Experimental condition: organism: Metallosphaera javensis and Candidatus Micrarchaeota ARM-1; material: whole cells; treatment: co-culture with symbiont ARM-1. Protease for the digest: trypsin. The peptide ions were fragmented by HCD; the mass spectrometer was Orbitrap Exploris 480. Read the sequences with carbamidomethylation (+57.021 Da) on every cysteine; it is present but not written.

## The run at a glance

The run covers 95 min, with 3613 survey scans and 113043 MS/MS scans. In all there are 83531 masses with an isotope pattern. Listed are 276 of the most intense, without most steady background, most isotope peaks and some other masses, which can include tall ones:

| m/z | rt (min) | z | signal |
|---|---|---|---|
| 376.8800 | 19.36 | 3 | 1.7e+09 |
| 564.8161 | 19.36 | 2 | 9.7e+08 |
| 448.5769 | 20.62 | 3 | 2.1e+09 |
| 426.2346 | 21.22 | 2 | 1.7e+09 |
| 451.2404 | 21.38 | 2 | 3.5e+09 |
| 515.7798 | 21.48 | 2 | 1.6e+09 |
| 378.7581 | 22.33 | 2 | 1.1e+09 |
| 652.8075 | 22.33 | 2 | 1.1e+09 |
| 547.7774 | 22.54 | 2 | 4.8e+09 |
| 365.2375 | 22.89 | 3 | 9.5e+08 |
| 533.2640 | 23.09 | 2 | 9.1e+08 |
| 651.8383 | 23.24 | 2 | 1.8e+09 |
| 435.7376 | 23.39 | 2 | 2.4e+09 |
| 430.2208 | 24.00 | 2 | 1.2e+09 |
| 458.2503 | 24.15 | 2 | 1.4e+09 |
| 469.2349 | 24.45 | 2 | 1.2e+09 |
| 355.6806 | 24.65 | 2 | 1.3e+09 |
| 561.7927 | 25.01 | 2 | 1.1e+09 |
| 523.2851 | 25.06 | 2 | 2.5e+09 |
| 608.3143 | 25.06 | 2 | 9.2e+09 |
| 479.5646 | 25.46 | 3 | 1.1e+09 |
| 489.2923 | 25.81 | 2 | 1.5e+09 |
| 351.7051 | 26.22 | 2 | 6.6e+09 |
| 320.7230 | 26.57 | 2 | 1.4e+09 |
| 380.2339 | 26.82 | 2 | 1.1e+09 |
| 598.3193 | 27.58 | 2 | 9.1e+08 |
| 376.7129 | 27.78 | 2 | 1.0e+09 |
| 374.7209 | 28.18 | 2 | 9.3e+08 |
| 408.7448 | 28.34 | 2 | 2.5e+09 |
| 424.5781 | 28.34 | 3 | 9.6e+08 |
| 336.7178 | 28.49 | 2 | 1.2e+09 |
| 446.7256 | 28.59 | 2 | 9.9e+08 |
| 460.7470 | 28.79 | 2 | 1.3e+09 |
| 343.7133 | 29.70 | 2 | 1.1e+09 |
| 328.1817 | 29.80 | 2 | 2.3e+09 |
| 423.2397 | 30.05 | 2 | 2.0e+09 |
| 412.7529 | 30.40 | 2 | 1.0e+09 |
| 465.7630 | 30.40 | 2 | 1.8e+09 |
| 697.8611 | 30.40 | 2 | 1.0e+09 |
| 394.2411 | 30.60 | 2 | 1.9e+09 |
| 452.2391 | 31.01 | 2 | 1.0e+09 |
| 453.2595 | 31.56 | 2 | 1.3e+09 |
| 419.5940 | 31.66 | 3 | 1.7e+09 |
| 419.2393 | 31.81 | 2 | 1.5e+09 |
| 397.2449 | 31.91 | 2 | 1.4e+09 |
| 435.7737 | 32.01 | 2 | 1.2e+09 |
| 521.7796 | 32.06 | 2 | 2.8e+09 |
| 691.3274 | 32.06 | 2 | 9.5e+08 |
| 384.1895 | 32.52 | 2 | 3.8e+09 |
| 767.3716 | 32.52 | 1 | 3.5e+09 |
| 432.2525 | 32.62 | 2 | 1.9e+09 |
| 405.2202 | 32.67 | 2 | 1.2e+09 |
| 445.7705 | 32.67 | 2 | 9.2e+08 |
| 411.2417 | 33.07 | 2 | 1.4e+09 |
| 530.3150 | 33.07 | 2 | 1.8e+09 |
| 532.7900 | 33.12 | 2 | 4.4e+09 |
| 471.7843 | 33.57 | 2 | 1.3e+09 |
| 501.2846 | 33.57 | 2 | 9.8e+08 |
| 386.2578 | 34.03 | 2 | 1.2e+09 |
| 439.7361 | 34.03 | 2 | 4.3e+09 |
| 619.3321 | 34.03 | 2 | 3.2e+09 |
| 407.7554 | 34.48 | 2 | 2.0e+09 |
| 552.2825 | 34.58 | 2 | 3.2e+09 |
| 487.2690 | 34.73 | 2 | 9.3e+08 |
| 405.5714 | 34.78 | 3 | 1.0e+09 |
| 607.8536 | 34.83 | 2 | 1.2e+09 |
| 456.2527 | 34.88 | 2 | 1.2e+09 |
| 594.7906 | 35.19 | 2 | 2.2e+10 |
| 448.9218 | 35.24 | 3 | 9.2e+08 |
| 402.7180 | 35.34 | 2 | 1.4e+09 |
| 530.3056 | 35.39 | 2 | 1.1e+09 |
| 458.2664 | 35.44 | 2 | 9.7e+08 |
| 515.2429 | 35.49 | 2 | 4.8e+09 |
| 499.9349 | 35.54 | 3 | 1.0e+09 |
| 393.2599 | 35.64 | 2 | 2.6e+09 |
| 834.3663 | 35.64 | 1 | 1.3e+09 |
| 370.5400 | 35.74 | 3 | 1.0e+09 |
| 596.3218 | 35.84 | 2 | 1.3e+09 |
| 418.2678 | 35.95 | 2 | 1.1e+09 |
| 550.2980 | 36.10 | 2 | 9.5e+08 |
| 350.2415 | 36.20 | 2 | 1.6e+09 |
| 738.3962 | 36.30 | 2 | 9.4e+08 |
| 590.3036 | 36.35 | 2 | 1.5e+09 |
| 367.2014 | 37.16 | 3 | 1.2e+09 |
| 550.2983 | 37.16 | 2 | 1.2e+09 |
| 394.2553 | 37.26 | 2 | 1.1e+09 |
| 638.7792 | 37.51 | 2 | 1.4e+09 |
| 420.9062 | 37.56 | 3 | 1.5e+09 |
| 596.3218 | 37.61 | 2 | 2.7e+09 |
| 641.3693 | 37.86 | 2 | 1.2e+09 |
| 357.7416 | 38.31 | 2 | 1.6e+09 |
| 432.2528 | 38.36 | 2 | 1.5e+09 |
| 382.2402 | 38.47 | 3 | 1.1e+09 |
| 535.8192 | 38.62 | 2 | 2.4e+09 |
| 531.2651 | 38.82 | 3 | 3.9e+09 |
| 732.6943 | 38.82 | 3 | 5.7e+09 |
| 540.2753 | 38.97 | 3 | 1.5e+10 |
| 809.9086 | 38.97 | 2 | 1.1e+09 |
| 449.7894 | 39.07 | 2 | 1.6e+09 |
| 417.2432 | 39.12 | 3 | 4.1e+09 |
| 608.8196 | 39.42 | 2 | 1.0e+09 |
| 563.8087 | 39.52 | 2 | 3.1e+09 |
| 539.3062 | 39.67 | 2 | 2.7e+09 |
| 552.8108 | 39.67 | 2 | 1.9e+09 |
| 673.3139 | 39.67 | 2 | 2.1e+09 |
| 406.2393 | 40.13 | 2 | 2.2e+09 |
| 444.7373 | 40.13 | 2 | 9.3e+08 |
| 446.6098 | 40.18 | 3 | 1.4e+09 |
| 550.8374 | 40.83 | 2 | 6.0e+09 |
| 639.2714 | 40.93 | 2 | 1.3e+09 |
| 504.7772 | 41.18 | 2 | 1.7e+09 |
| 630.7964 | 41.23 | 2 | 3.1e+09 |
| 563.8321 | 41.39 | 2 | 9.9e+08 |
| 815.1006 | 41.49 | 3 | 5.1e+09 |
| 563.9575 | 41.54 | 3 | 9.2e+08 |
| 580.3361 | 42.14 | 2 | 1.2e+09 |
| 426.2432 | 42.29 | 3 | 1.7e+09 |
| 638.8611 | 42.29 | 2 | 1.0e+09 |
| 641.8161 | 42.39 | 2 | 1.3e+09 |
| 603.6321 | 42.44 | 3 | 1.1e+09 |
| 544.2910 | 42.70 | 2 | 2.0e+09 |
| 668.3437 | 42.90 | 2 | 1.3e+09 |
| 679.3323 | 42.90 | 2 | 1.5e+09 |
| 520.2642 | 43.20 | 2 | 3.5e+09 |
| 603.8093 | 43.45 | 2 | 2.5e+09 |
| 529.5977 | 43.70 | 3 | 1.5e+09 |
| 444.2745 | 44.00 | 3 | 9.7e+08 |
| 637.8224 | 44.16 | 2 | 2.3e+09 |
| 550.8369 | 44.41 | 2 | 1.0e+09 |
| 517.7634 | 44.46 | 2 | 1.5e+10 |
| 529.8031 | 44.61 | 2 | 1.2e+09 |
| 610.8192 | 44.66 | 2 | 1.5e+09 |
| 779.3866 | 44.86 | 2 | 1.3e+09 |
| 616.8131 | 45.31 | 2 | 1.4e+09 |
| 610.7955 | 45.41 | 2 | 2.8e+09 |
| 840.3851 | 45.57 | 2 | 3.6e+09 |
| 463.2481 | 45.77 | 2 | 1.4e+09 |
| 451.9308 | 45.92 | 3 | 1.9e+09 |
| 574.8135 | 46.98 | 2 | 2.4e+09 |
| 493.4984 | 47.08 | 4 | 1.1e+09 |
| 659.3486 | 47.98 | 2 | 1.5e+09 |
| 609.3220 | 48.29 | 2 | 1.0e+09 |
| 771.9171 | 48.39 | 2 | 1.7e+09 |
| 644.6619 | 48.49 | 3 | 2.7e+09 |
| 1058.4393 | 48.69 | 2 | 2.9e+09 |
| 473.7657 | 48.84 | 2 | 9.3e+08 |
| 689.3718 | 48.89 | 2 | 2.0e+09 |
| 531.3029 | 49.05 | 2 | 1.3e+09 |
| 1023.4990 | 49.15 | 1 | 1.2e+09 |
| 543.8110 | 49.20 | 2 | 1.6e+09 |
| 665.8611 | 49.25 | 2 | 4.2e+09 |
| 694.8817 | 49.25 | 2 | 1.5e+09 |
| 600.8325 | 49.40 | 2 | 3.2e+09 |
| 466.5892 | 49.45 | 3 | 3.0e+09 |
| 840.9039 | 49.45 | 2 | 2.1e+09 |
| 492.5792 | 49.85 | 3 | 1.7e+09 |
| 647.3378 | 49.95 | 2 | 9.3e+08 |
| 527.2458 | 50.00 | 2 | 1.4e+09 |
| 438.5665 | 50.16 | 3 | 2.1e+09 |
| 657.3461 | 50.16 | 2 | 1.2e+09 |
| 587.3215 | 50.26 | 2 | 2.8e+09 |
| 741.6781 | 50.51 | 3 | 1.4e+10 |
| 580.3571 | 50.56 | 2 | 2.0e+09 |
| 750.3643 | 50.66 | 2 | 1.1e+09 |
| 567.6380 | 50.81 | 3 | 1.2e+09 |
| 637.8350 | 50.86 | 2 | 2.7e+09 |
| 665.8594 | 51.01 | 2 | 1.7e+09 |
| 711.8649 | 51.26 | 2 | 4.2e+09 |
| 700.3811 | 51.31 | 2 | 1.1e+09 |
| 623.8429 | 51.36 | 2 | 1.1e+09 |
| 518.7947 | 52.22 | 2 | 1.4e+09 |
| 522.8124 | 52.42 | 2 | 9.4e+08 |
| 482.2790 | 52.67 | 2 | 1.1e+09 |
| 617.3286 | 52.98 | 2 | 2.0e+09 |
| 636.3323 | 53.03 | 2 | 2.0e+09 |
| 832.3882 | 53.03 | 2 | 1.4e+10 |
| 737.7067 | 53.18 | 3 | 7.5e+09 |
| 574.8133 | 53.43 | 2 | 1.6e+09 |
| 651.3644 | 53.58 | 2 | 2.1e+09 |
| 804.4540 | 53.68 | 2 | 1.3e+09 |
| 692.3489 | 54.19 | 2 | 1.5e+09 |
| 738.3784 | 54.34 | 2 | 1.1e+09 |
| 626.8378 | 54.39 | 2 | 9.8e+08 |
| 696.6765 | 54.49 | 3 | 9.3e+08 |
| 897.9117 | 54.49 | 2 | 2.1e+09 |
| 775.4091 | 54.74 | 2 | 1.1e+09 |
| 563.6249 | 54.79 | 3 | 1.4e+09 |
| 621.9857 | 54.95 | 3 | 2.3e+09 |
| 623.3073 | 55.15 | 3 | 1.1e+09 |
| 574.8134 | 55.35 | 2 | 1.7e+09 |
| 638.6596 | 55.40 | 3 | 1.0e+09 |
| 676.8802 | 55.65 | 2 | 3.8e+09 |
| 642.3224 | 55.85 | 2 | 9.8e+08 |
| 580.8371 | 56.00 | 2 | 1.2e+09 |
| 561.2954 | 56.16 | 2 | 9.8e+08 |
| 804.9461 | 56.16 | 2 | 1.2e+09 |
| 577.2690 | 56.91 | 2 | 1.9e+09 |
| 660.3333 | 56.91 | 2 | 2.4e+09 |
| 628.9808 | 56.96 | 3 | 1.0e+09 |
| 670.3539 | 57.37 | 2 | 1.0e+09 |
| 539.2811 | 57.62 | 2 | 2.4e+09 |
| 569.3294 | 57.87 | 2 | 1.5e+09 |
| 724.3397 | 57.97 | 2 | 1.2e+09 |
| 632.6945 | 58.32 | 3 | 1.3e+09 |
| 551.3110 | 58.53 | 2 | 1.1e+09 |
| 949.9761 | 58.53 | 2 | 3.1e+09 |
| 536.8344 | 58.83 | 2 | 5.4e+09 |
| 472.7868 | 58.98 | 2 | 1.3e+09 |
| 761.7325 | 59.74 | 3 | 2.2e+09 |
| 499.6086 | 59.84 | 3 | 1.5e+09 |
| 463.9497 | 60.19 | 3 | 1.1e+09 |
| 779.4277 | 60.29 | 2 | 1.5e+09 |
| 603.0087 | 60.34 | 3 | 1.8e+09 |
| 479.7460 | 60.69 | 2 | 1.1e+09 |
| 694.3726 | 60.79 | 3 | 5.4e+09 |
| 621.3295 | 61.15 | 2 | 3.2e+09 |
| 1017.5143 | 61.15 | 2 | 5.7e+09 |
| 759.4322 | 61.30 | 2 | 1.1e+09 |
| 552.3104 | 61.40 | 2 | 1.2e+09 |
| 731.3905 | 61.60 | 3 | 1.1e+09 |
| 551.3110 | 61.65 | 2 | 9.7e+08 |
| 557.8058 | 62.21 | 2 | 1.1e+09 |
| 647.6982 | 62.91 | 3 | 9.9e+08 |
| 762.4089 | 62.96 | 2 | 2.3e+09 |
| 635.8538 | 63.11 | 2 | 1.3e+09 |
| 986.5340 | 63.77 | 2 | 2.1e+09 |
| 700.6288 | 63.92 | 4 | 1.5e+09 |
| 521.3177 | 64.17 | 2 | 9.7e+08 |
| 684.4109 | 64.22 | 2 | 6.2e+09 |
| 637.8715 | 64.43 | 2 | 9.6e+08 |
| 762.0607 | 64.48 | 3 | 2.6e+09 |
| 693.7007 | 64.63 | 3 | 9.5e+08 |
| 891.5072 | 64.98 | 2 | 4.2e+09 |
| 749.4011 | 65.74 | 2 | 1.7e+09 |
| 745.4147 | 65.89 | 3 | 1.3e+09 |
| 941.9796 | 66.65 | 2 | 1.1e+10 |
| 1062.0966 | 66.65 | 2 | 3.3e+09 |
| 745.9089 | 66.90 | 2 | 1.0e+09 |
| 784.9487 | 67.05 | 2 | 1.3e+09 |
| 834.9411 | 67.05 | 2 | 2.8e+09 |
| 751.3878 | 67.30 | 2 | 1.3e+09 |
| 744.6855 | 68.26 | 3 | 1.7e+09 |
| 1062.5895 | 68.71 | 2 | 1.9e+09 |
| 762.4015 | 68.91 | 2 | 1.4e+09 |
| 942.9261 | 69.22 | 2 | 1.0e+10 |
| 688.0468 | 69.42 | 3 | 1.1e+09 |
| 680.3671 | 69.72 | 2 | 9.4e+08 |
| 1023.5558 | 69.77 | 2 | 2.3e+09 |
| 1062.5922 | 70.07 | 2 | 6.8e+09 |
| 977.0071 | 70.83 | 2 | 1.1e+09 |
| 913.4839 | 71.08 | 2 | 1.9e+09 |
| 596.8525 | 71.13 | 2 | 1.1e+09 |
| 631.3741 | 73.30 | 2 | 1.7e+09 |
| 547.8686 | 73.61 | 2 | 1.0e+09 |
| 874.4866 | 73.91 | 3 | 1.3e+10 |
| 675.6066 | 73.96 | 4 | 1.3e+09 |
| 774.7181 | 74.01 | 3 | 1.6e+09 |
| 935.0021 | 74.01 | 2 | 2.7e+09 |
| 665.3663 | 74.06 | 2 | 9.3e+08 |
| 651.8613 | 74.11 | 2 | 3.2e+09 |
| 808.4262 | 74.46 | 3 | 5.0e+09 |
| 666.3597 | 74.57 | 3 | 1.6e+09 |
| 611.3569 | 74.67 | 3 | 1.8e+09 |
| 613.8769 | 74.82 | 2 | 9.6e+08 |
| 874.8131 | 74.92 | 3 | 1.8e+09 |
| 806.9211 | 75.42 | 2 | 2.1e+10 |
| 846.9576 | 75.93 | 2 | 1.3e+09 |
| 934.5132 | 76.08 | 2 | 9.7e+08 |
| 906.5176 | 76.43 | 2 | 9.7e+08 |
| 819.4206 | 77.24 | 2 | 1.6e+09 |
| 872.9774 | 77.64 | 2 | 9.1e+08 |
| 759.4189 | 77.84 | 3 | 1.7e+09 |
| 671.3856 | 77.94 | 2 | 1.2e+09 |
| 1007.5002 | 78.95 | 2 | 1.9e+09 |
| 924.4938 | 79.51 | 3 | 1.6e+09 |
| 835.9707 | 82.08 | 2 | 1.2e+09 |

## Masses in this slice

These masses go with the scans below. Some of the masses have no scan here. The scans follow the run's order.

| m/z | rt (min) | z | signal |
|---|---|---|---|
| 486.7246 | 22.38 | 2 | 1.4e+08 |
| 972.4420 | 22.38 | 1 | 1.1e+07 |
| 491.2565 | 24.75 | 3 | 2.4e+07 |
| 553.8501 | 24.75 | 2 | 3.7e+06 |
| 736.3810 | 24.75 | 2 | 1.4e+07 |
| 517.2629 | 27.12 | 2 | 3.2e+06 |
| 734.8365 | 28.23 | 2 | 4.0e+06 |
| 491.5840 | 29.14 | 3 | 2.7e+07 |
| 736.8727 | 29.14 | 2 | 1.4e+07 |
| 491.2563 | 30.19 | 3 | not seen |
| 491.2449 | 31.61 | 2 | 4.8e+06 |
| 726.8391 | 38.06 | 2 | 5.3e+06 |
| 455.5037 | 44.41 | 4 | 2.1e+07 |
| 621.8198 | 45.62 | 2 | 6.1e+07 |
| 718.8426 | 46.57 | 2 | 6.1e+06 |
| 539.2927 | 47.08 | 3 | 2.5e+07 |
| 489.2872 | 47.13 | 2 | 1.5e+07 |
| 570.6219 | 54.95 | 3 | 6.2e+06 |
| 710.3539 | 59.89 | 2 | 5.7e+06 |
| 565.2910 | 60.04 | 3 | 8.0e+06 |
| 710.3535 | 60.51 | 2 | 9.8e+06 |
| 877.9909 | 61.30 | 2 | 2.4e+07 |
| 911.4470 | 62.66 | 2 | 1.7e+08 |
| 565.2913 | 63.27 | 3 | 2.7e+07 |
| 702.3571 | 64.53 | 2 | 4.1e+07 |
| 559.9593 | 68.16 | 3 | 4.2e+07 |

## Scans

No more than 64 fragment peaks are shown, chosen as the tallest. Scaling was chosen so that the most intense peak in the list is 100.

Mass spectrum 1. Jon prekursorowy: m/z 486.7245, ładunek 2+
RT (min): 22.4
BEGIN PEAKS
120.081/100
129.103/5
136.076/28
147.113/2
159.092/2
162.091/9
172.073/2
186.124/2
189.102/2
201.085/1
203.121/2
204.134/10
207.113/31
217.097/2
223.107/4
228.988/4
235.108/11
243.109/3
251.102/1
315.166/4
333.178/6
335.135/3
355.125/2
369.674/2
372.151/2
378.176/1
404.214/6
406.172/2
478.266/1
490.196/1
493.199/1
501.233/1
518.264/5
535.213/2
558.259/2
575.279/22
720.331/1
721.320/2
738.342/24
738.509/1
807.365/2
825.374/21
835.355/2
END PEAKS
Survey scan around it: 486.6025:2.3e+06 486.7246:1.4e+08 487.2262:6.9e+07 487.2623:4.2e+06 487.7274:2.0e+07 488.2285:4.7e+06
What each peak is:
mz,ion
147.113,y1 +K
204.134,y2 +G
333.178,y3 +E
404.214,y4 +A
575.279,y6 +GN
738.342,y7 +Y
369.674,y7 2+
825.374,y8 +S
235.108,b2 +FS
129.103,y1-H2O
186.124,y2-H2O
315.166,y3-H2O
501.233,y5-NH3
720.331,y7-H2O
721.320,y7-NH3
807.365,y8-H2O
217.097,b2-H2O
207.113,a2
172.073,GN internal
201.085,AE internal
223.107,SY-CO internal
243.109,GNA internal
251.102,SY internal
335.135,YGN internal
372.151,GNAE internal
406.172,YGNA internal
120.081,imm F
136.076,imm Y
Candidates, best first: {"FSYGNAEGK": "99%"}

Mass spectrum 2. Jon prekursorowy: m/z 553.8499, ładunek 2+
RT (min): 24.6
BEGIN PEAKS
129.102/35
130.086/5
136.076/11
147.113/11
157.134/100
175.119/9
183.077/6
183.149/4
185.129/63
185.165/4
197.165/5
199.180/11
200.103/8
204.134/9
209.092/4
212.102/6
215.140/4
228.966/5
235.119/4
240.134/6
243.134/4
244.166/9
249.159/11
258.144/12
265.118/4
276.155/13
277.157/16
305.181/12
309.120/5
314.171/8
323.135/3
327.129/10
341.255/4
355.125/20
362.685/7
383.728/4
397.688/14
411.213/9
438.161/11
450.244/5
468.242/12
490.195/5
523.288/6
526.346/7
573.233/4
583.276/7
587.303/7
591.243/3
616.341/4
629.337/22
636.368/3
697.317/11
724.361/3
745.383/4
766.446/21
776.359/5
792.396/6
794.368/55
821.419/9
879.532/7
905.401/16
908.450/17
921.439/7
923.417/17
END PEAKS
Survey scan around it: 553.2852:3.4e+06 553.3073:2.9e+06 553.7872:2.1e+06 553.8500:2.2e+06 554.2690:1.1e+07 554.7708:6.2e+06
What each peak is:
mz,ion
147.113,y1 +K
244.166,y2 +P
766.446,y7
383.728,y7 2+
879.532,y8 +L
341.255,b3 +KVL
129.102,y1-H2O
130.086,y1-NH3
Candidates, best first: {"KVLPPQSIPK": "90%"}

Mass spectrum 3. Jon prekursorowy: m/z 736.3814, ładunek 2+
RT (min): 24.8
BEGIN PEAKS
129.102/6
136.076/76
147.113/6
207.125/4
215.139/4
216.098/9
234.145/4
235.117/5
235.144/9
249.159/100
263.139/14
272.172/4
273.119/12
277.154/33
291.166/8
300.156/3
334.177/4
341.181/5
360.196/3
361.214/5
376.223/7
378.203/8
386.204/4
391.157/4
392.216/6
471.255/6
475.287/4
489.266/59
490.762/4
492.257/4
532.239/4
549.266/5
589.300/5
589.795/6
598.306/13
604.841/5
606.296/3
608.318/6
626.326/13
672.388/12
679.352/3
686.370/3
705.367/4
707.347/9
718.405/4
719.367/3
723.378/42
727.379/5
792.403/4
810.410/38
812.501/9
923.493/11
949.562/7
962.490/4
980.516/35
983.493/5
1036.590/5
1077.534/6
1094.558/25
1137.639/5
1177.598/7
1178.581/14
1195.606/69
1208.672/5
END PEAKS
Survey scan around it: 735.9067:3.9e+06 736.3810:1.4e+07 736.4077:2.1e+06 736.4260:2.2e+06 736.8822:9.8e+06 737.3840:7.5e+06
What each peak is:
mz,ion
147.113,y1 +K
234.145,y2 +S
291.166,y3 +G
392.216,y4 +T
489.266,y5 +P
626.326,y6 +H
723.378,y7 +P
810.410,y8 +S
923.493,y9 +L
980.516,y10 +G
490.762,y10 2+
1094.558,y11 +N
1195.606,y12 +T
598.306,y12 2+
277.154,b2 +YL
378.203,b3 +T
549.266,b5 +NG
983.493,b9
129.102,y1-H2O
471.255,y5-H2O
608.318,y6-H2O
705.367,y7-H2O
792.403,y8-H2O
1077.534,y11-NH3
1177.598,y12-H2O
1178.581,y12-NH3
589.300,y12-H2O 2+
589.795,y12-NH3 2+
532.239,b5-NH3
249.159,a2
727.379,p-H2O 2+
207.125,PH-CO internal
215.139,LT internal
216.098,TN internal
235.117,PH internal
273.119,TNG internal
386.204,LTNG internal
136.076,imm Y
Candidates, best first: {"YLTNGLSPHPTGSK": "99%"}

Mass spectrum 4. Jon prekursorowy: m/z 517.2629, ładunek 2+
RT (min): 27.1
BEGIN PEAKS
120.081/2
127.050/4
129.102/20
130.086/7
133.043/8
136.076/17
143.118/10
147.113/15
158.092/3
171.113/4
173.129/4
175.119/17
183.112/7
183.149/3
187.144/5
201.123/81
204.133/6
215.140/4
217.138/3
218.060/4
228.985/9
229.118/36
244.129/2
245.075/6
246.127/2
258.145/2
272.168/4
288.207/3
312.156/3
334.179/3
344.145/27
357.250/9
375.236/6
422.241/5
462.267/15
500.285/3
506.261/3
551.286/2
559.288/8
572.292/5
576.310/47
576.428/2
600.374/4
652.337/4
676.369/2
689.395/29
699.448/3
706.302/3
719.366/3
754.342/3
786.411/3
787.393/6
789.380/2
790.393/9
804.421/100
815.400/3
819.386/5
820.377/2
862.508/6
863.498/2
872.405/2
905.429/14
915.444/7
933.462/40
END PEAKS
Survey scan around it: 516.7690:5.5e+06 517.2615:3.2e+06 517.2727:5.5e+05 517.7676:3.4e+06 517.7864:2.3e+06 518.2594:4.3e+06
What each peak is:
mz,ion
175.119,y1 +R
272.168,y2 +P
572.292,y4 +WN
719.366,y5 +F
790.393,y6 +A
905.429,y7 +D
244.129,b2 +KD
158.092,y1-NH3
120.081,imm F
Candidates, best first: {"KDAFWNPR": "90%"}

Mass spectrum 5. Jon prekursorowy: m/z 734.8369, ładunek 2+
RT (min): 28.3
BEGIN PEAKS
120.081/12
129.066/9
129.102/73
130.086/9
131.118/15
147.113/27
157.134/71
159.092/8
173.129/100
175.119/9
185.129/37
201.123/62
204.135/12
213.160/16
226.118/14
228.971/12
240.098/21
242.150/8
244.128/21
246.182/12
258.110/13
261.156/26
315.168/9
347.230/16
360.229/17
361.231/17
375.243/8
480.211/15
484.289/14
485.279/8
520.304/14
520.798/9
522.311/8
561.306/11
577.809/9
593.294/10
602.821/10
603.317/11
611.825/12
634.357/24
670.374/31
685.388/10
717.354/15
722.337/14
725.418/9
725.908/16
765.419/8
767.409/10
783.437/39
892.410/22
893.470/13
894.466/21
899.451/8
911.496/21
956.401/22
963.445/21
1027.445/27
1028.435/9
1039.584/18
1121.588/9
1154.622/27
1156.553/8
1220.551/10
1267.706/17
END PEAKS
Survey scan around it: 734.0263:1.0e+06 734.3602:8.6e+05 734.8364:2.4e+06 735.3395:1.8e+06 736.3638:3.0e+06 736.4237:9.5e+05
What each peak is:
mz,ion
147.113,y1 +K
204.135,y2 +G
480.211,y4 +M(ox)E
593.294,y5 +L
722.337,y6 +E
956.401,y8 +SM(ox)
1027.445,y9 +A
185.129,b2 +AI
129.102,y1-H2O
130.086,y1-NH3
315.168,y3-H2O
892.410,y8-CH4SO
963.445,y9-CH4SO
1220.551,y11-CH4SO
157.134,a2
Candidates, best first: {"AIEQASM(ox)ELM(ox)EGK": "99%"}

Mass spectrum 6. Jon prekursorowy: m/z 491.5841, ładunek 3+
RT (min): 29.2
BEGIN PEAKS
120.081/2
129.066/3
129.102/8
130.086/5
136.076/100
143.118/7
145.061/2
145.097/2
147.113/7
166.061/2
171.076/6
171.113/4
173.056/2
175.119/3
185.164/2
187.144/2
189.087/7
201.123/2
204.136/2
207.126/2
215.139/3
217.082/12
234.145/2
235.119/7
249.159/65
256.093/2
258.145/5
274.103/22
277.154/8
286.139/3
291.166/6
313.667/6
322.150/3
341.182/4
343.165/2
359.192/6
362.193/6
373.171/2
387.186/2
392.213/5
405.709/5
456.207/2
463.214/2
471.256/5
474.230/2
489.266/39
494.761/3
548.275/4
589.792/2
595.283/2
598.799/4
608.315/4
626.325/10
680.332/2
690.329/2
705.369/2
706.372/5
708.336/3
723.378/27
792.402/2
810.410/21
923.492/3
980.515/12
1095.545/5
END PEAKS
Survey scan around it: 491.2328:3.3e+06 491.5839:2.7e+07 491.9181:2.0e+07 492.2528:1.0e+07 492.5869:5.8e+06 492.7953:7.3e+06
Relative to scan 3, the neutral mass is about 0.98 Da heavier. Shared peaks include that scan's y3, y4, y5, y6, y7, y8, y9 and y10. Moved by the same mass, divided by the ion's charge: scan 3's y11 to 1095.545, y12 2+ to 598.799.
What each peak is:
mz,ion
147.113,y1 +K
234.145,y2 +S
291.166,y3 +G
392.213,y4 +T
489.266,y5 +P
626.325,y6 +H
313.667,y6 2+
723.378,y7 +P
362.193,y7 2+
810.410,y8 +S
405.709,y8 2+
923.492,y9 +L
980.515,y10 +G
1095.545,y11 +N(deam)
548.275,y11 2+
598.799,y12 2+ +T
277.154,b2 +YL
129.102,y1-H2O
130.086,y1-NH3
471.256,y5-H2O
608.315,y6-H2O
705.369,y7-H2O
792.402,y8-H2O
589.792,y12-H2O 2+
249.159,a2
143.118,GL-CO internal
145.061,GS internal
171.113,GL internal
173.056,N(deam)G internal
187.144,LT-CO internal
189.087,TN(deam)-CO internal
201.123,LS internal
207.126,PH-CO internal
215.139,LT internal
217.082,TN(deam) internal
235.119,PH internal
256.093,TN(deam)G-H2O internal
258.145,GLS internal
274.103,TN(deam)G internal
286.139,N(deam)GL internal
322.150,SPH internal
373.171,N(deam)GLS internal
387.186,LTN(deam)G internal
136.076,imm Y
Candidates, best first: {"YLTN(deam)GLSPHPTGSK": "99%"}

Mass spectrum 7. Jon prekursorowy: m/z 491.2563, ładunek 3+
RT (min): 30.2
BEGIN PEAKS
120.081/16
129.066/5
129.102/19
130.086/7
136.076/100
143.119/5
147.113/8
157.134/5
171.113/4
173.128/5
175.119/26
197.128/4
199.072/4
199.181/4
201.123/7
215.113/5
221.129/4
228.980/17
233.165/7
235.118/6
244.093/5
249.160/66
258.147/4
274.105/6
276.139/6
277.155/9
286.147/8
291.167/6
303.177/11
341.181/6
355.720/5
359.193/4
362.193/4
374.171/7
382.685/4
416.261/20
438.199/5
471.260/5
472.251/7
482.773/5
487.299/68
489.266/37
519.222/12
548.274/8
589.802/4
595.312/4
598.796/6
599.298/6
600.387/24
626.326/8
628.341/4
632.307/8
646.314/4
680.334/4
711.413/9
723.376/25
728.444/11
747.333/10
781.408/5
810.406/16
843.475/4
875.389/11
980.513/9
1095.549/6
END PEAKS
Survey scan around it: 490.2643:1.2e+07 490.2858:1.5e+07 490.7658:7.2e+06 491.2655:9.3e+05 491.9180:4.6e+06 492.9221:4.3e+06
Same neutral mass as scan 3, at another charge, but 5 min later. The peaks in common include that scan's b2, y1, y3, y5, y6, y7, y8 and y10.
What each peak is:
mz,ion
147.113,y1 +K
291.167,y3 +GS
489.266,y5 +PT
626.326,y6 +H
723.376,y7 +P
362.193,y7 2+
810.406,y8 +S
980.513,y10 +GL
277.155,b2 +YL
129.102,y1-H2O
130.086,y1-NH3
471.260,y5-H2O
249.160,a2
143.119,GL-CO internal
171.113,GL internal
173.128,LS-CO internal
201.123,LS internal
235.118,PH internal
258.147,GLS internal
136.076,imm Y
Candidates, best first: {"YLTNGLSPHPTGSK": "99%"}

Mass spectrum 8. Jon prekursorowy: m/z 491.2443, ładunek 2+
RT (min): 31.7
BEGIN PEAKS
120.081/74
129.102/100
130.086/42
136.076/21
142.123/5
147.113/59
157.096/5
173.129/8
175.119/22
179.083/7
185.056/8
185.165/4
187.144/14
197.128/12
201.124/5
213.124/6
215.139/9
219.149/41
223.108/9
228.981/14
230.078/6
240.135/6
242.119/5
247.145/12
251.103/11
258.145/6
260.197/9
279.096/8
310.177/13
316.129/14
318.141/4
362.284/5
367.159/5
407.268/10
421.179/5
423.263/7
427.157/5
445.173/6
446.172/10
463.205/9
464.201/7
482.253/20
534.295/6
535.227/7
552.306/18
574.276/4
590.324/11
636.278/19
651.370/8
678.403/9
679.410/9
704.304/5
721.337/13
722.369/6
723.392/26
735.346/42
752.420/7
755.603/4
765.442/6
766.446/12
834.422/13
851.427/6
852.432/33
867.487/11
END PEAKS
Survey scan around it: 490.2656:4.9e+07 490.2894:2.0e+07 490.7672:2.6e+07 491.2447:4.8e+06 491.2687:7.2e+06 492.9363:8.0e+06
What each peak is:
mz,ion
175.119,y1 +R
535.227,y4 +NMD
636.278,y5 +T
735.346,y6 +V
834.422,y7 +V
247.145,b2 +FV
219.149,a2
120.081,imm F
Candidates, best first: {"FVVTNMDR": "99%"}

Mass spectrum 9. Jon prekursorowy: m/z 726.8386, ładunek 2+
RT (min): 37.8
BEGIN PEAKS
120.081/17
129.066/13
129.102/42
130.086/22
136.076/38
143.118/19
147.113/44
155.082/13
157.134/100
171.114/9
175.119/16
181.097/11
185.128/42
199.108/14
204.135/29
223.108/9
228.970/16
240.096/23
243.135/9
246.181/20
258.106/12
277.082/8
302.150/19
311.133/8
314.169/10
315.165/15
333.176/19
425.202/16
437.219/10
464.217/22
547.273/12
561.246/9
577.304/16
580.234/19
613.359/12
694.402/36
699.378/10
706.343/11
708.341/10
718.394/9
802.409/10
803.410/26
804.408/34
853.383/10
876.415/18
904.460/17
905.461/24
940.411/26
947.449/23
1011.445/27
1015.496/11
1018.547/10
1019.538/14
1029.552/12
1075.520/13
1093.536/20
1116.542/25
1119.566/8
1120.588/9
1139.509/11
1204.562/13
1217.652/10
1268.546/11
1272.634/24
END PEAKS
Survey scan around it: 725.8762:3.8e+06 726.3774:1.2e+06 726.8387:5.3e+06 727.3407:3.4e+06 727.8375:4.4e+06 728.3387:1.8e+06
Relative to scan 5, this peptide measures about 16.00 Da lighter. Shared peaks include scan 5's b2, y1 and y2. Shifted by that mass: scan 5's y4 to 464.217, y5 to 577.304, y6 to 706.343, y8 to 940.411, y9 to 1011.445.
What each peak is:
mz,ion
147.113,y1 +K
204.135,y2 +G
333.176,y3 +E
464.217,y4 +M
577.304,y5 +L
706.343,y6 +E
853.383,y7 +M(ox)
940.411,y8 +S
1011.445,y9 +A
1139.509,y10 +Q
1268.546,y11 +E
185.128,b2 +AI
314.169,b3 +E
129.102,y1-H2O
130.086,y1-NH3
315.165,y3-H2O
876.415,y8-CH4SO
947.449,y9-CH4SO
561.246,y10-H2O 2+
425.202,b4-NH3
157.134,a2
Candidates, best first: {"AIEQASM(ox)ELMEGK": "99%"}

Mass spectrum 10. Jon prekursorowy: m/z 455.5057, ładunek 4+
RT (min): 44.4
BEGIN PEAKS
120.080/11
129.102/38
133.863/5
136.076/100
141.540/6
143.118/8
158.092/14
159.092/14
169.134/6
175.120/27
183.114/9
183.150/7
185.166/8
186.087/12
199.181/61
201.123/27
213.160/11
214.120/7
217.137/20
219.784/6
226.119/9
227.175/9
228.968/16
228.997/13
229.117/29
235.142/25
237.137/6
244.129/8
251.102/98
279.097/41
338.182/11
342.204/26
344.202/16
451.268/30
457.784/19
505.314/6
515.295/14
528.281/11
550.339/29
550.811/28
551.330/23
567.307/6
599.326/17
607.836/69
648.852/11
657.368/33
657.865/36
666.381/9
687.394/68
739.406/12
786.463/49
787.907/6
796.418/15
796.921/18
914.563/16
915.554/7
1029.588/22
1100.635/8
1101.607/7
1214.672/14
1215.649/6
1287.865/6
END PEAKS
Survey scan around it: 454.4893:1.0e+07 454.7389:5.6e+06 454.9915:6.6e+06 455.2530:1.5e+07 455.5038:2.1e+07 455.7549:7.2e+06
What each peak is:
mz,ion
175.120,y1 +R
338.182,y2 +Y
451.268,y3 +L
550.339,y4 +V
687.394,y5 +H
344.202,y5 2+
786.463,y6 +V
914.563,y7 +K
457.784,y7 2+
1029.588,y8 +D
515.295,y8 2+
1100.635,y9 +A
550.811,y9 2+
1214.672,y10 +N
607.836,y10 2+
657.368,y11 2+ +V
796.418,y13 2+ +DY
227.175,b2 +IL
342.204,b3 +D
158.092,y1-NH3
599.326,y10-NH3 2+
648.852,y11-NH3 2+
787.907,y13-NH3 2+
199.181,a2
185.166,VL-CO internal
186.087,NA internal
201.123,LD-CO internal
213.160,VL internal
214.120,VN internal
229.117,LD internal
237.137,VH internal
244.129,DK internal
251.102,DY-CO internal
279.097,DY internal
136.076,imm Y
657.865,y11 2+ M+1
796.921,y13 2+ M+1
Candidates, best first: {"ILDYVNADKVHVLYR with an M+1 precursor": "99%"}

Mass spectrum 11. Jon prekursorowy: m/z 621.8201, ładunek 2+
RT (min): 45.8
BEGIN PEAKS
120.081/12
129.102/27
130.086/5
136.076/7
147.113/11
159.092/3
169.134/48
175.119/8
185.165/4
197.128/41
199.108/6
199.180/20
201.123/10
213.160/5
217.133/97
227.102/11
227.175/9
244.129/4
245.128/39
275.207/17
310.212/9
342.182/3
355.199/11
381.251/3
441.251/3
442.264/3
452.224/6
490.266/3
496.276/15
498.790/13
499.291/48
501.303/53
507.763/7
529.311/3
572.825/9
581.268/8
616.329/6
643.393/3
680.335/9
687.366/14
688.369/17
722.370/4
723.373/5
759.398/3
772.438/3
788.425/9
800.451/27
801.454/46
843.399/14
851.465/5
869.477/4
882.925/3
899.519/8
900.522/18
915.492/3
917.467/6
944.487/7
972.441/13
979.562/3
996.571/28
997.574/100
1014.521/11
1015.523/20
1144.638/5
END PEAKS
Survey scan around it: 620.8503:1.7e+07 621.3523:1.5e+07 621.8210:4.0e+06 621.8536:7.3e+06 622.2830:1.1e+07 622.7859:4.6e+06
What each peak is:
mz,ion
175.119,y1 +R
490.266,y4 +LSD
788.425,y7 +GQI
917.467,y8 +E
1014.521,y9 +P
507.763,y9 2+
201.123,a2
Candidates, best first: {"DIPEGQILSDR": "90%"}

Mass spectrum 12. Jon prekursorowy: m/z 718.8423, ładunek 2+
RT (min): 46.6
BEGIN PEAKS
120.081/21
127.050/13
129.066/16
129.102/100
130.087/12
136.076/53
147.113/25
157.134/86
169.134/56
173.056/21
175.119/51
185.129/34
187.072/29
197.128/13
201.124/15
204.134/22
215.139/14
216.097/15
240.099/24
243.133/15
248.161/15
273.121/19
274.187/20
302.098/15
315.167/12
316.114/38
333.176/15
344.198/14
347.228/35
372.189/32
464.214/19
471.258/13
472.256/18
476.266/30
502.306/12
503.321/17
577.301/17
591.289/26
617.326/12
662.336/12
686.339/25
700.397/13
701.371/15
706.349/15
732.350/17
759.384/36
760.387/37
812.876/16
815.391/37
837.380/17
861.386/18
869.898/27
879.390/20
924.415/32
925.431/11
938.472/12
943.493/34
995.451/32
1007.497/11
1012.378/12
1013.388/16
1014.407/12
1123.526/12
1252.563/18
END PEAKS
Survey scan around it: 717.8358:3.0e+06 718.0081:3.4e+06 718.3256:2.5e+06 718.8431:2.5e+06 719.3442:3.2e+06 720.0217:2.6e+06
Relative to scan 9, this peptide measures about 15.99 Da lighter. Recurring here: scan 9's b2, y1, y2, y3, y4, y5 and y6. Shifted by that mass: scan 9's y7 to 837.380, y8 to 924.415, y9 to 995.451, y10 to 1123.526, y11 to 1252.563.
What each peak is:
mz,ion
147.113,y1 +K
204.134,y2 +G
333.176,y3 +E
464.214,y4 +M
577.301,y5 +L
706.349,y6 +E
837.380,y7 +M
924.415,y8 +S
995.451,y9 +A
1123.526,y10 +Q
1252.563,y11 +E
185.129,b2 +AI
129.102,y1-H2O
130.087,y1-NH3
315.167,y3-H2O
157.134,a2
Candidates, best first: {"AIEQASMELMEGK": "99%"}

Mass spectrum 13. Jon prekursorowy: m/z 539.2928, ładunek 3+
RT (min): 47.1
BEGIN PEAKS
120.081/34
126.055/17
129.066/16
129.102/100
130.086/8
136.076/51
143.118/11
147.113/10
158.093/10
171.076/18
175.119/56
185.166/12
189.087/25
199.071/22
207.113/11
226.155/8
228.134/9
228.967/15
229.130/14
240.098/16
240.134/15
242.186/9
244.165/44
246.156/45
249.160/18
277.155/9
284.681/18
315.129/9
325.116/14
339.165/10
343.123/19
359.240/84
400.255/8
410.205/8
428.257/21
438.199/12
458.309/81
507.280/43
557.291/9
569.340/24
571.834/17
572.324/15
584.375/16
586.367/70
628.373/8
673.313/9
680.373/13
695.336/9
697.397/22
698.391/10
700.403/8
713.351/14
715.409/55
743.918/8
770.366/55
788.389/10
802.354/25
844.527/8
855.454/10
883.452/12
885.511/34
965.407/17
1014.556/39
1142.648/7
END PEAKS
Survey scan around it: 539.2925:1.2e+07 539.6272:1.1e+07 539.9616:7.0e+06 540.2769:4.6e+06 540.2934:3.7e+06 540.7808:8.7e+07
What each peak is: none made
Candidates, best first: no reliable match

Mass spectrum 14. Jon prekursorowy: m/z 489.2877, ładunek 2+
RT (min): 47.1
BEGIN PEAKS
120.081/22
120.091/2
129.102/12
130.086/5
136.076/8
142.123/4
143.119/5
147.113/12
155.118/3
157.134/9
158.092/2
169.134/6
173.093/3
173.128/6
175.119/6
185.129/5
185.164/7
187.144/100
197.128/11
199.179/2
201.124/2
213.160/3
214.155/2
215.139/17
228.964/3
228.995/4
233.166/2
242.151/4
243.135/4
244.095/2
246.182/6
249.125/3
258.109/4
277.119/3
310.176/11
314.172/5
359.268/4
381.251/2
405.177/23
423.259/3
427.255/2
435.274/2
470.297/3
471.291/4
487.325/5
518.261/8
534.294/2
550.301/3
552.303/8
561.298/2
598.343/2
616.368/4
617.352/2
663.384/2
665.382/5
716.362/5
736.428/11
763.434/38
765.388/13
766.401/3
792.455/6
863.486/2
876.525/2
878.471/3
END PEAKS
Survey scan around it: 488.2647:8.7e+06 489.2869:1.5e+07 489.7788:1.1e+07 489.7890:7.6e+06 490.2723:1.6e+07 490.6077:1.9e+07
What each peak is:
mz,ion
147.113,y1 +K
246.182,y2 +V
359.268,y3 +I
487.325,y4 +Q
616.368,y5 +E
763.434,y6 +F
876.525,y7 +L
215.139,b2 +TL
129.102,y1-H2O
130.086,y1-NH3
470.297,y4-NH3
197.128,b2-H2O
187.144,a2
185.164,IV-CO internal
213.160,IV internal
214.155,QI-CO internal
242.151,QI internal
249.125,FE-CO internal
258.109,EQ internal
277.119,FE internal
405.177,FEQ internal
518.261,LFEQ internal
120.081,imm F
Candidates, best first: {"TLFEQIVK": "99%"}

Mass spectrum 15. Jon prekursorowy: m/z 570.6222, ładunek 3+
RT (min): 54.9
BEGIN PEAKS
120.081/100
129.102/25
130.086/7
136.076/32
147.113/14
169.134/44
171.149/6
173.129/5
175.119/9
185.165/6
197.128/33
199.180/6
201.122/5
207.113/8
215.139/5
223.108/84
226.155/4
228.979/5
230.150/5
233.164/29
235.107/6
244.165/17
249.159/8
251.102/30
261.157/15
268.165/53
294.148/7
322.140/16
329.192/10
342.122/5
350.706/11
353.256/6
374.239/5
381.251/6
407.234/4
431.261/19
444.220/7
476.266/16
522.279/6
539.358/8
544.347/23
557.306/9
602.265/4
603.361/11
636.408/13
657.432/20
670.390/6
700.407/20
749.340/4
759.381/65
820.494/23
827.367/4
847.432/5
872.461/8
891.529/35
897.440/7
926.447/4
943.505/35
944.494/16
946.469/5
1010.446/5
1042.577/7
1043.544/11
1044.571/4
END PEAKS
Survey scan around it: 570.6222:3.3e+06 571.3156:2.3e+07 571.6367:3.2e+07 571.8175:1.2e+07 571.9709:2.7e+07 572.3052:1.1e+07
What each peak is:
mz,ion
147.113,y1 +K
294.148,y2 +M(ox)
407.234,y3 +L
603.361,y5 +PV
700.407,y6 +P
350.706,y6 2+
261.157,b2 +FL
602.265,b5 +GM(ox)H
749.340,b6 +F
1010.446,b8 +FN
129.102,y1-H2O
130.086,y1-NH3
230.150,y2-CH4SO
539.358,y5-CH4SO
636.408,y6-CH4SO
944.494,y8-NH3
233.164,a2
342.122,GM(ox)H internal
120.081,imm F
Candidates, best first: {"FLGM(ox)HFFNPPVLM(ox)K": "99%"}
Likely interfering peptide: SYAYILGLGGK/2 at m/z 571.32, with b2 251.102, b3 322.140, y4 374.239, y5 431.261, y6 544.347, y7 657.432, y8 820.494, y9 891.529

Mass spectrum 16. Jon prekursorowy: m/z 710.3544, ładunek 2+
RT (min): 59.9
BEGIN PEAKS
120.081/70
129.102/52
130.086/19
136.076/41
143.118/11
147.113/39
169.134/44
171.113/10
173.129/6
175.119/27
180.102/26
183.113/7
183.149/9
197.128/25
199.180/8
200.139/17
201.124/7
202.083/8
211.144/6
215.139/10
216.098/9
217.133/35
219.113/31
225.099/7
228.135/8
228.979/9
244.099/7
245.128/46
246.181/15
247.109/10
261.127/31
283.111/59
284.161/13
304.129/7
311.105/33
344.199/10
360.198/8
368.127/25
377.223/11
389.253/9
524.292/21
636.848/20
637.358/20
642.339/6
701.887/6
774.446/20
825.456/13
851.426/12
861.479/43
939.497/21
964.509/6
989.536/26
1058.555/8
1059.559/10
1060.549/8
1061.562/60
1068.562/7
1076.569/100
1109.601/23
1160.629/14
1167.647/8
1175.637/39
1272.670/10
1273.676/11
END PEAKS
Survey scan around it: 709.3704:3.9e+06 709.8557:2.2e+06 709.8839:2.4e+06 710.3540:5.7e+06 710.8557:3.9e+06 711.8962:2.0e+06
What each peak is:
mz,ion
147.113,y1 +K
246.181,y2 +V
377.223,y3 +M
524.292,y4 +F
825.456,y7 +STI
939.497,y8 +N
1109.601,y10 +GL
1272.670,y11 +Y
311.105,b2 +M(ox)Y
368.127,b3 +G
129.102,y1-H2O
130.086,y1-NH3
360.198,y3-NH3
247.109,b2-CH4SO
304.129,b3-CH4SO
283.111,a2
120.081,imm F
136.076,imm Y
1273.676,y11 M+1
Candidates, best first: {"M(ox)YGLNSTIFMVK": "99%"}

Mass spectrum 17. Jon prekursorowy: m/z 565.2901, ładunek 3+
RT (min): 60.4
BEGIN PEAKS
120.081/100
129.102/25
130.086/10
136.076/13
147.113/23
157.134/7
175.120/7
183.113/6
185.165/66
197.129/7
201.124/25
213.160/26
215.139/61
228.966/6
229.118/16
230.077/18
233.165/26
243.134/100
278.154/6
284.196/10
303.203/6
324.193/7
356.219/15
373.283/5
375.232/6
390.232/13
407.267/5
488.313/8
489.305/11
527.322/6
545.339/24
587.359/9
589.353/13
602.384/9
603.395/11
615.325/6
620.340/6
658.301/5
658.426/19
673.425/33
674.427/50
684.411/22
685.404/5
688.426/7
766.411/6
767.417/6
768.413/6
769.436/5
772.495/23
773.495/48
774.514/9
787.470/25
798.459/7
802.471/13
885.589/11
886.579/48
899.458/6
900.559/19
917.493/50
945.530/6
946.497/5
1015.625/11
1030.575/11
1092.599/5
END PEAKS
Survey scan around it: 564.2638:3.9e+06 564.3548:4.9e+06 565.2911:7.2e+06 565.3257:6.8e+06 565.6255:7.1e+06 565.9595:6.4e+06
Against scan 15, the neutral mass is about 16.00 Da lighter. Recurring here: scan 15's y1. Moved by the same mass: scan 15's y2 to 278.154, y5 to 587.359, y6 to 684.411.
What each peak is:
mz,ion
147.113,y1 +K
278.154,y2 +M
587.359,y5 +PVL
684.411,y6 +P
798.459,y7 +N
945.530,y8 +F
1092.599,y9 +F
615.325,y10 2+ +H
129.102,y1-H2O
130.086,y1-NH3
233.165,a2
120.081,imm F
Candidates, best first: {"FLGM(ox)HFFNPPVLMK": "99%"}

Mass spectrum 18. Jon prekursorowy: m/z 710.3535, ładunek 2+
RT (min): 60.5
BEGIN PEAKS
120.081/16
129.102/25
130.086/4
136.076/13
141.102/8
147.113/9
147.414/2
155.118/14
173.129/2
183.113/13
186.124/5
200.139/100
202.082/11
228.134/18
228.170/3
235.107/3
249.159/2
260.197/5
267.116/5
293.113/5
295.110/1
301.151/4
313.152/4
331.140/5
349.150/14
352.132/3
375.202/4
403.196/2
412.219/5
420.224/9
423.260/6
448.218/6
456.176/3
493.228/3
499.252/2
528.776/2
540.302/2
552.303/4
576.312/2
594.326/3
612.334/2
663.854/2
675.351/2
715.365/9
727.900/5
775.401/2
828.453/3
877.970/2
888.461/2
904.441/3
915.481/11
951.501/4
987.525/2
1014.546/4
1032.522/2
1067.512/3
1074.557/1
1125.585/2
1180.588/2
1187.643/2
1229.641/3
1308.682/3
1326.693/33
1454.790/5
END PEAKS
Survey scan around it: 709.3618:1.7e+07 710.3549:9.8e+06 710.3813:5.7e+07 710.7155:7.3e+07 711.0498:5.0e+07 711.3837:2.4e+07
What each peak is:
mz,ion
147.113,y1 +K
1125.585,y10
295.110,b2 +MY
352.132,b3 +G
129.102,y1-H2O
130.086,y1-NH3
228.170,y2-H2O
412.219,y7-H2O 2+
267.116,a2
120.081,imm F
136.076,imm Y
Candidates, best first: {"MYGLNSTIFM(ox)VK": "90%"}

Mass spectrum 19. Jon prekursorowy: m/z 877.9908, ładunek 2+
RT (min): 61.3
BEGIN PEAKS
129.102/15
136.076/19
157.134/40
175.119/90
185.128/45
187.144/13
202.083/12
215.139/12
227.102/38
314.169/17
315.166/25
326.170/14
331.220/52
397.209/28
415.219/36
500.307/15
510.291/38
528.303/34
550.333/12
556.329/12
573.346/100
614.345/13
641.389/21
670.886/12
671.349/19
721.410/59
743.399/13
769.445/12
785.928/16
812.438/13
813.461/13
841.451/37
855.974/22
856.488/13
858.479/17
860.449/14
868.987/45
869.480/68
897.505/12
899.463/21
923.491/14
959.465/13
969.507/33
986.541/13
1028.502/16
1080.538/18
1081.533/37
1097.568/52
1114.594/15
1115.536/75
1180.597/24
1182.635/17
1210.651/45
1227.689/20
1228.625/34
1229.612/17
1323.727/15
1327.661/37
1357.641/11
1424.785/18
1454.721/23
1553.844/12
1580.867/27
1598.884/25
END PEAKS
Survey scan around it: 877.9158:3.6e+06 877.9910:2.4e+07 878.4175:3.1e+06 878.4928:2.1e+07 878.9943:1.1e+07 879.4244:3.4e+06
What each peak is: none made
Candidates, best first: no confident match

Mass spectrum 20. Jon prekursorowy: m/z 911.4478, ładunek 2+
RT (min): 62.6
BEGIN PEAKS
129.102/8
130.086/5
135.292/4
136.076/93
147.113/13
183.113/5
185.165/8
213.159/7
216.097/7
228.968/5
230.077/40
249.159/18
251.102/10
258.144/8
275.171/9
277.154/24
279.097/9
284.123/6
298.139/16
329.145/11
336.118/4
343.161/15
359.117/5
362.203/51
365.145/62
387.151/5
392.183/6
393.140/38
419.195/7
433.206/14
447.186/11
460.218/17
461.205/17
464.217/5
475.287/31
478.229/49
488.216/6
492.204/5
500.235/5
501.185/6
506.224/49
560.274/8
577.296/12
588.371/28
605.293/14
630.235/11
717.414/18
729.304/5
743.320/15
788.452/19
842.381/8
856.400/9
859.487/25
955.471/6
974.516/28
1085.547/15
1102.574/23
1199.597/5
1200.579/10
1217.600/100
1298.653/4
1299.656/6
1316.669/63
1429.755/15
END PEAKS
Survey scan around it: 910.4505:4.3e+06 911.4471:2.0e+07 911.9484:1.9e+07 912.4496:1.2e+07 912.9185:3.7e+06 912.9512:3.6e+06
What each peak is: none made
Candidates, best first: no reliable match

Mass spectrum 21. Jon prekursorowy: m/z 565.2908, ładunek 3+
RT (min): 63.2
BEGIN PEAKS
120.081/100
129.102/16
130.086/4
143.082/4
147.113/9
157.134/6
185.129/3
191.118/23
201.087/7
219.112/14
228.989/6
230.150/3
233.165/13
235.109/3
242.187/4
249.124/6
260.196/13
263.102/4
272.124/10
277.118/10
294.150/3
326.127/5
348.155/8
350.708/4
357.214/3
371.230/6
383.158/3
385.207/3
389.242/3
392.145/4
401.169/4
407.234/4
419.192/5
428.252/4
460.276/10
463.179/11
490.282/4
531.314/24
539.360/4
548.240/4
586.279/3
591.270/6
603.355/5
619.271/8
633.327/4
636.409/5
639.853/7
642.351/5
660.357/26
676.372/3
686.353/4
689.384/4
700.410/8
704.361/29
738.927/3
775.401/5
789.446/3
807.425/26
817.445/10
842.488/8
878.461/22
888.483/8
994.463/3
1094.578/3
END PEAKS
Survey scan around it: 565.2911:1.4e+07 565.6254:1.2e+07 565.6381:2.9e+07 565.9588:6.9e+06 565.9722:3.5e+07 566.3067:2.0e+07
Against scan 15, this peptide measures about 15.99 Da lighter. Recurring here: scan 15's y1, y2, y3, y5, y6 and y6 2+. Shifted by that mass: scan 15's b5 to 586.279, b8 to 994.463.
What each peak is:
mz,ion
147.113,y1 +K
294.150,y2 +M(ox)
407.234,y3 +L
603.355,y5 +PV
700.410,y6 +P
350.708,y6 2+
586.279,b5
994.463,b8 +FFN
129.102,y1-H2O
130.086,y1-NH3
230.150,y2-CH4SO
277.118,y2-NH3
539.360,y5-CH4SO
636.409,y6-CH4SO
233.165,a2
326.127,GMH internal
120.081,imm F
Candidates, best first: {"FLGMHFFNPPVLM(ox)K": "90%"}
Likely interfering peptide: LKDFEAIAFEAAELK/3 at m/z 565.64, with b2 242.187, y2 260.196, b3 357.214, y3 389.242, y4 460.276, y5 531.314, b5 633.327, y6 660.357, b6 704.361, y7 807.425, b7 817.445, y8 878.461, b8 888.483

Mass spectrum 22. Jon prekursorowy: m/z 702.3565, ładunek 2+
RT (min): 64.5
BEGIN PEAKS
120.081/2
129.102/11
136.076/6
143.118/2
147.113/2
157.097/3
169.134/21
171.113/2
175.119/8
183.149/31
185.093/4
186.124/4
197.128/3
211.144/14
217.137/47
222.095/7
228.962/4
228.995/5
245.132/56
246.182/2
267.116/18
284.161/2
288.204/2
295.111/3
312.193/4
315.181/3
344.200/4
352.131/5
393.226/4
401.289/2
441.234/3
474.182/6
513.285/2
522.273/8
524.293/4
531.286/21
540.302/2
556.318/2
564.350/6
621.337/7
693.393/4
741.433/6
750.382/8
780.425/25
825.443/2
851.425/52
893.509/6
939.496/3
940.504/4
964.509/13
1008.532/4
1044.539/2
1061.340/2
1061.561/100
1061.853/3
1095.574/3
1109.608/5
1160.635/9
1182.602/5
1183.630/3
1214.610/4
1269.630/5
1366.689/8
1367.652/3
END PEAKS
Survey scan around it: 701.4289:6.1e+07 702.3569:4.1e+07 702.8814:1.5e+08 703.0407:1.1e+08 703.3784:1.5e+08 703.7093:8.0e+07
Against scan 18, the neutral mass is about 15.99 Da lighter. The peaks in common include that scan's b2, b3 and y1. Shifted by that mass: that scan's y10 to 1109.608.
What each peak is:
mz,ion
147.113,y1 +K
246.182,y2 +V
524.293,y4 +FM
825.443,y7 +STI
939.496,y8 +N
1109.608,y10 +GL
295.111,b2 +MY
352.131,b3 +G
129.102,y1-H2O
267.116,a2
120.081,imm F
136.076,imm Y
Candidates, best first: {"MYGLNSTIFMVK": "90%"}

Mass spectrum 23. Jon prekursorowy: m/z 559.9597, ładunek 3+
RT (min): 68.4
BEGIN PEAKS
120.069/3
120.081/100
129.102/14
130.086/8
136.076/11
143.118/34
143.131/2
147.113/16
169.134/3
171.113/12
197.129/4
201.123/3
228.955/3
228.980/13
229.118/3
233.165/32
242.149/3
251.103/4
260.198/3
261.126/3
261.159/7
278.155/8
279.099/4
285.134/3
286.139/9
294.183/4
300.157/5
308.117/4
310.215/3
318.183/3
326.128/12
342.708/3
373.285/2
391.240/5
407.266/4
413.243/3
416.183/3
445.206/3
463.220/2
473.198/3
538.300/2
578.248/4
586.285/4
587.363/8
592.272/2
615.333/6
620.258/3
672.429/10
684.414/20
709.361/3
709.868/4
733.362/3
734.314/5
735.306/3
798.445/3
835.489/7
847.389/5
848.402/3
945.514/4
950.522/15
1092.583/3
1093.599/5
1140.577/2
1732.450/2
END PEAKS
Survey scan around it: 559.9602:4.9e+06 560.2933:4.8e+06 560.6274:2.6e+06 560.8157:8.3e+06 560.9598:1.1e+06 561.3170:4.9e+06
Compared with scan 17, the neutral mass is about 15.99 Da lighter. Recurring here: that scan's y1, y2, y5, y6, y7, y8, y9 and y10 2+.
What each peak is:
mz,ion
147.113,y1 +K
278.155,y2 +M
391.240,y3 +L
587.363,y5 +PV
294.183,y5 2+
684.414,y6 +P
342.708,y6 2+
798.445,y7 +N
945.514,y8 +F
1092.583,y9 +F
615.333,y10 2+ +H
709.361,y12 2+ +GM
261.159,b2 +FL
318.183,b3 +G
586.285,b5 +MH
733.362,b6 +F
129.102,y1-H2O
130.086,y1-NH3
261.126,y2-NH3
233.165,a2
143.118,LG-CO internal
169.134,PV-CO internal
171.113,LG internal
197.129,PV internal
285.134,HF internal
310.215,PVL internal
326.128,GMH internal
407.266,PPVL internal
473.198,GMHF internal
120.081,imm F
709.868,y12 2+ M+1
Candidates, best first: {"FLGMHFFNPPVLMK": "99%"}

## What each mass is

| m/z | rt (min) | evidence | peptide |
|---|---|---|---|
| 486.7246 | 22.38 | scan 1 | FSYGNAEGK |
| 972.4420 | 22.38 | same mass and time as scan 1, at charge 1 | FSYGNAEGK |
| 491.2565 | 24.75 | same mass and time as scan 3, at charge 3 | YLTNGLSPHPTGSK |
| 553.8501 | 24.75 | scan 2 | KVLPPQSIPK |
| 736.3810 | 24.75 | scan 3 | YLTNGLSPHPTGSK |
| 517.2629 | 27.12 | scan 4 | KDAFWNPR |
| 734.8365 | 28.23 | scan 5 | AIEQASM(ox)ELM(ox)EGK |
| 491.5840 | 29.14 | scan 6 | YLTN(deam)GLSPHPTGSK |
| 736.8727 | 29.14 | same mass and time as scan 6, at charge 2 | YLTN(deam)GLSPHPTGSK |
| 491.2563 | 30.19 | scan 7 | YLTNGLSPHPTGSK |
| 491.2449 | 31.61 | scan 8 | FVVTNMDR |
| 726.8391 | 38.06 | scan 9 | AIEQASM(ox)ELMEGK |
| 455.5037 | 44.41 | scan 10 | ILDYVNADKVHVLYR with an M+1 precursor |
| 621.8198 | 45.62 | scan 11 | DIPEGQILSDR |
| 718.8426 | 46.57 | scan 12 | AIEQASMELMEGK |
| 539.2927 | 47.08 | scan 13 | no label |
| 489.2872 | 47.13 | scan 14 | TLFEQIVK |
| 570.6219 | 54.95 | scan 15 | FLGM(ox)HFFNPPVLM(ox)K |
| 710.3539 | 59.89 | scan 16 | M(ox)YGLNSTIFMVK |
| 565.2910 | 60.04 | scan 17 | FLGM(ox)HFFNPPVLMK |
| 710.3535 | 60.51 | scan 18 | MYGLNSTIFM(ox)VK |
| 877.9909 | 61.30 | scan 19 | no label |
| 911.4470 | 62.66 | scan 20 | no label |
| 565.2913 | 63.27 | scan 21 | FLGMHFFNPPVLM(ox)K |
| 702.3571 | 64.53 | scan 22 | MYGLNSTIFMVK |
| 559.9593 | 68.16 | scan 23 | FLGMHFFNPPVLMK |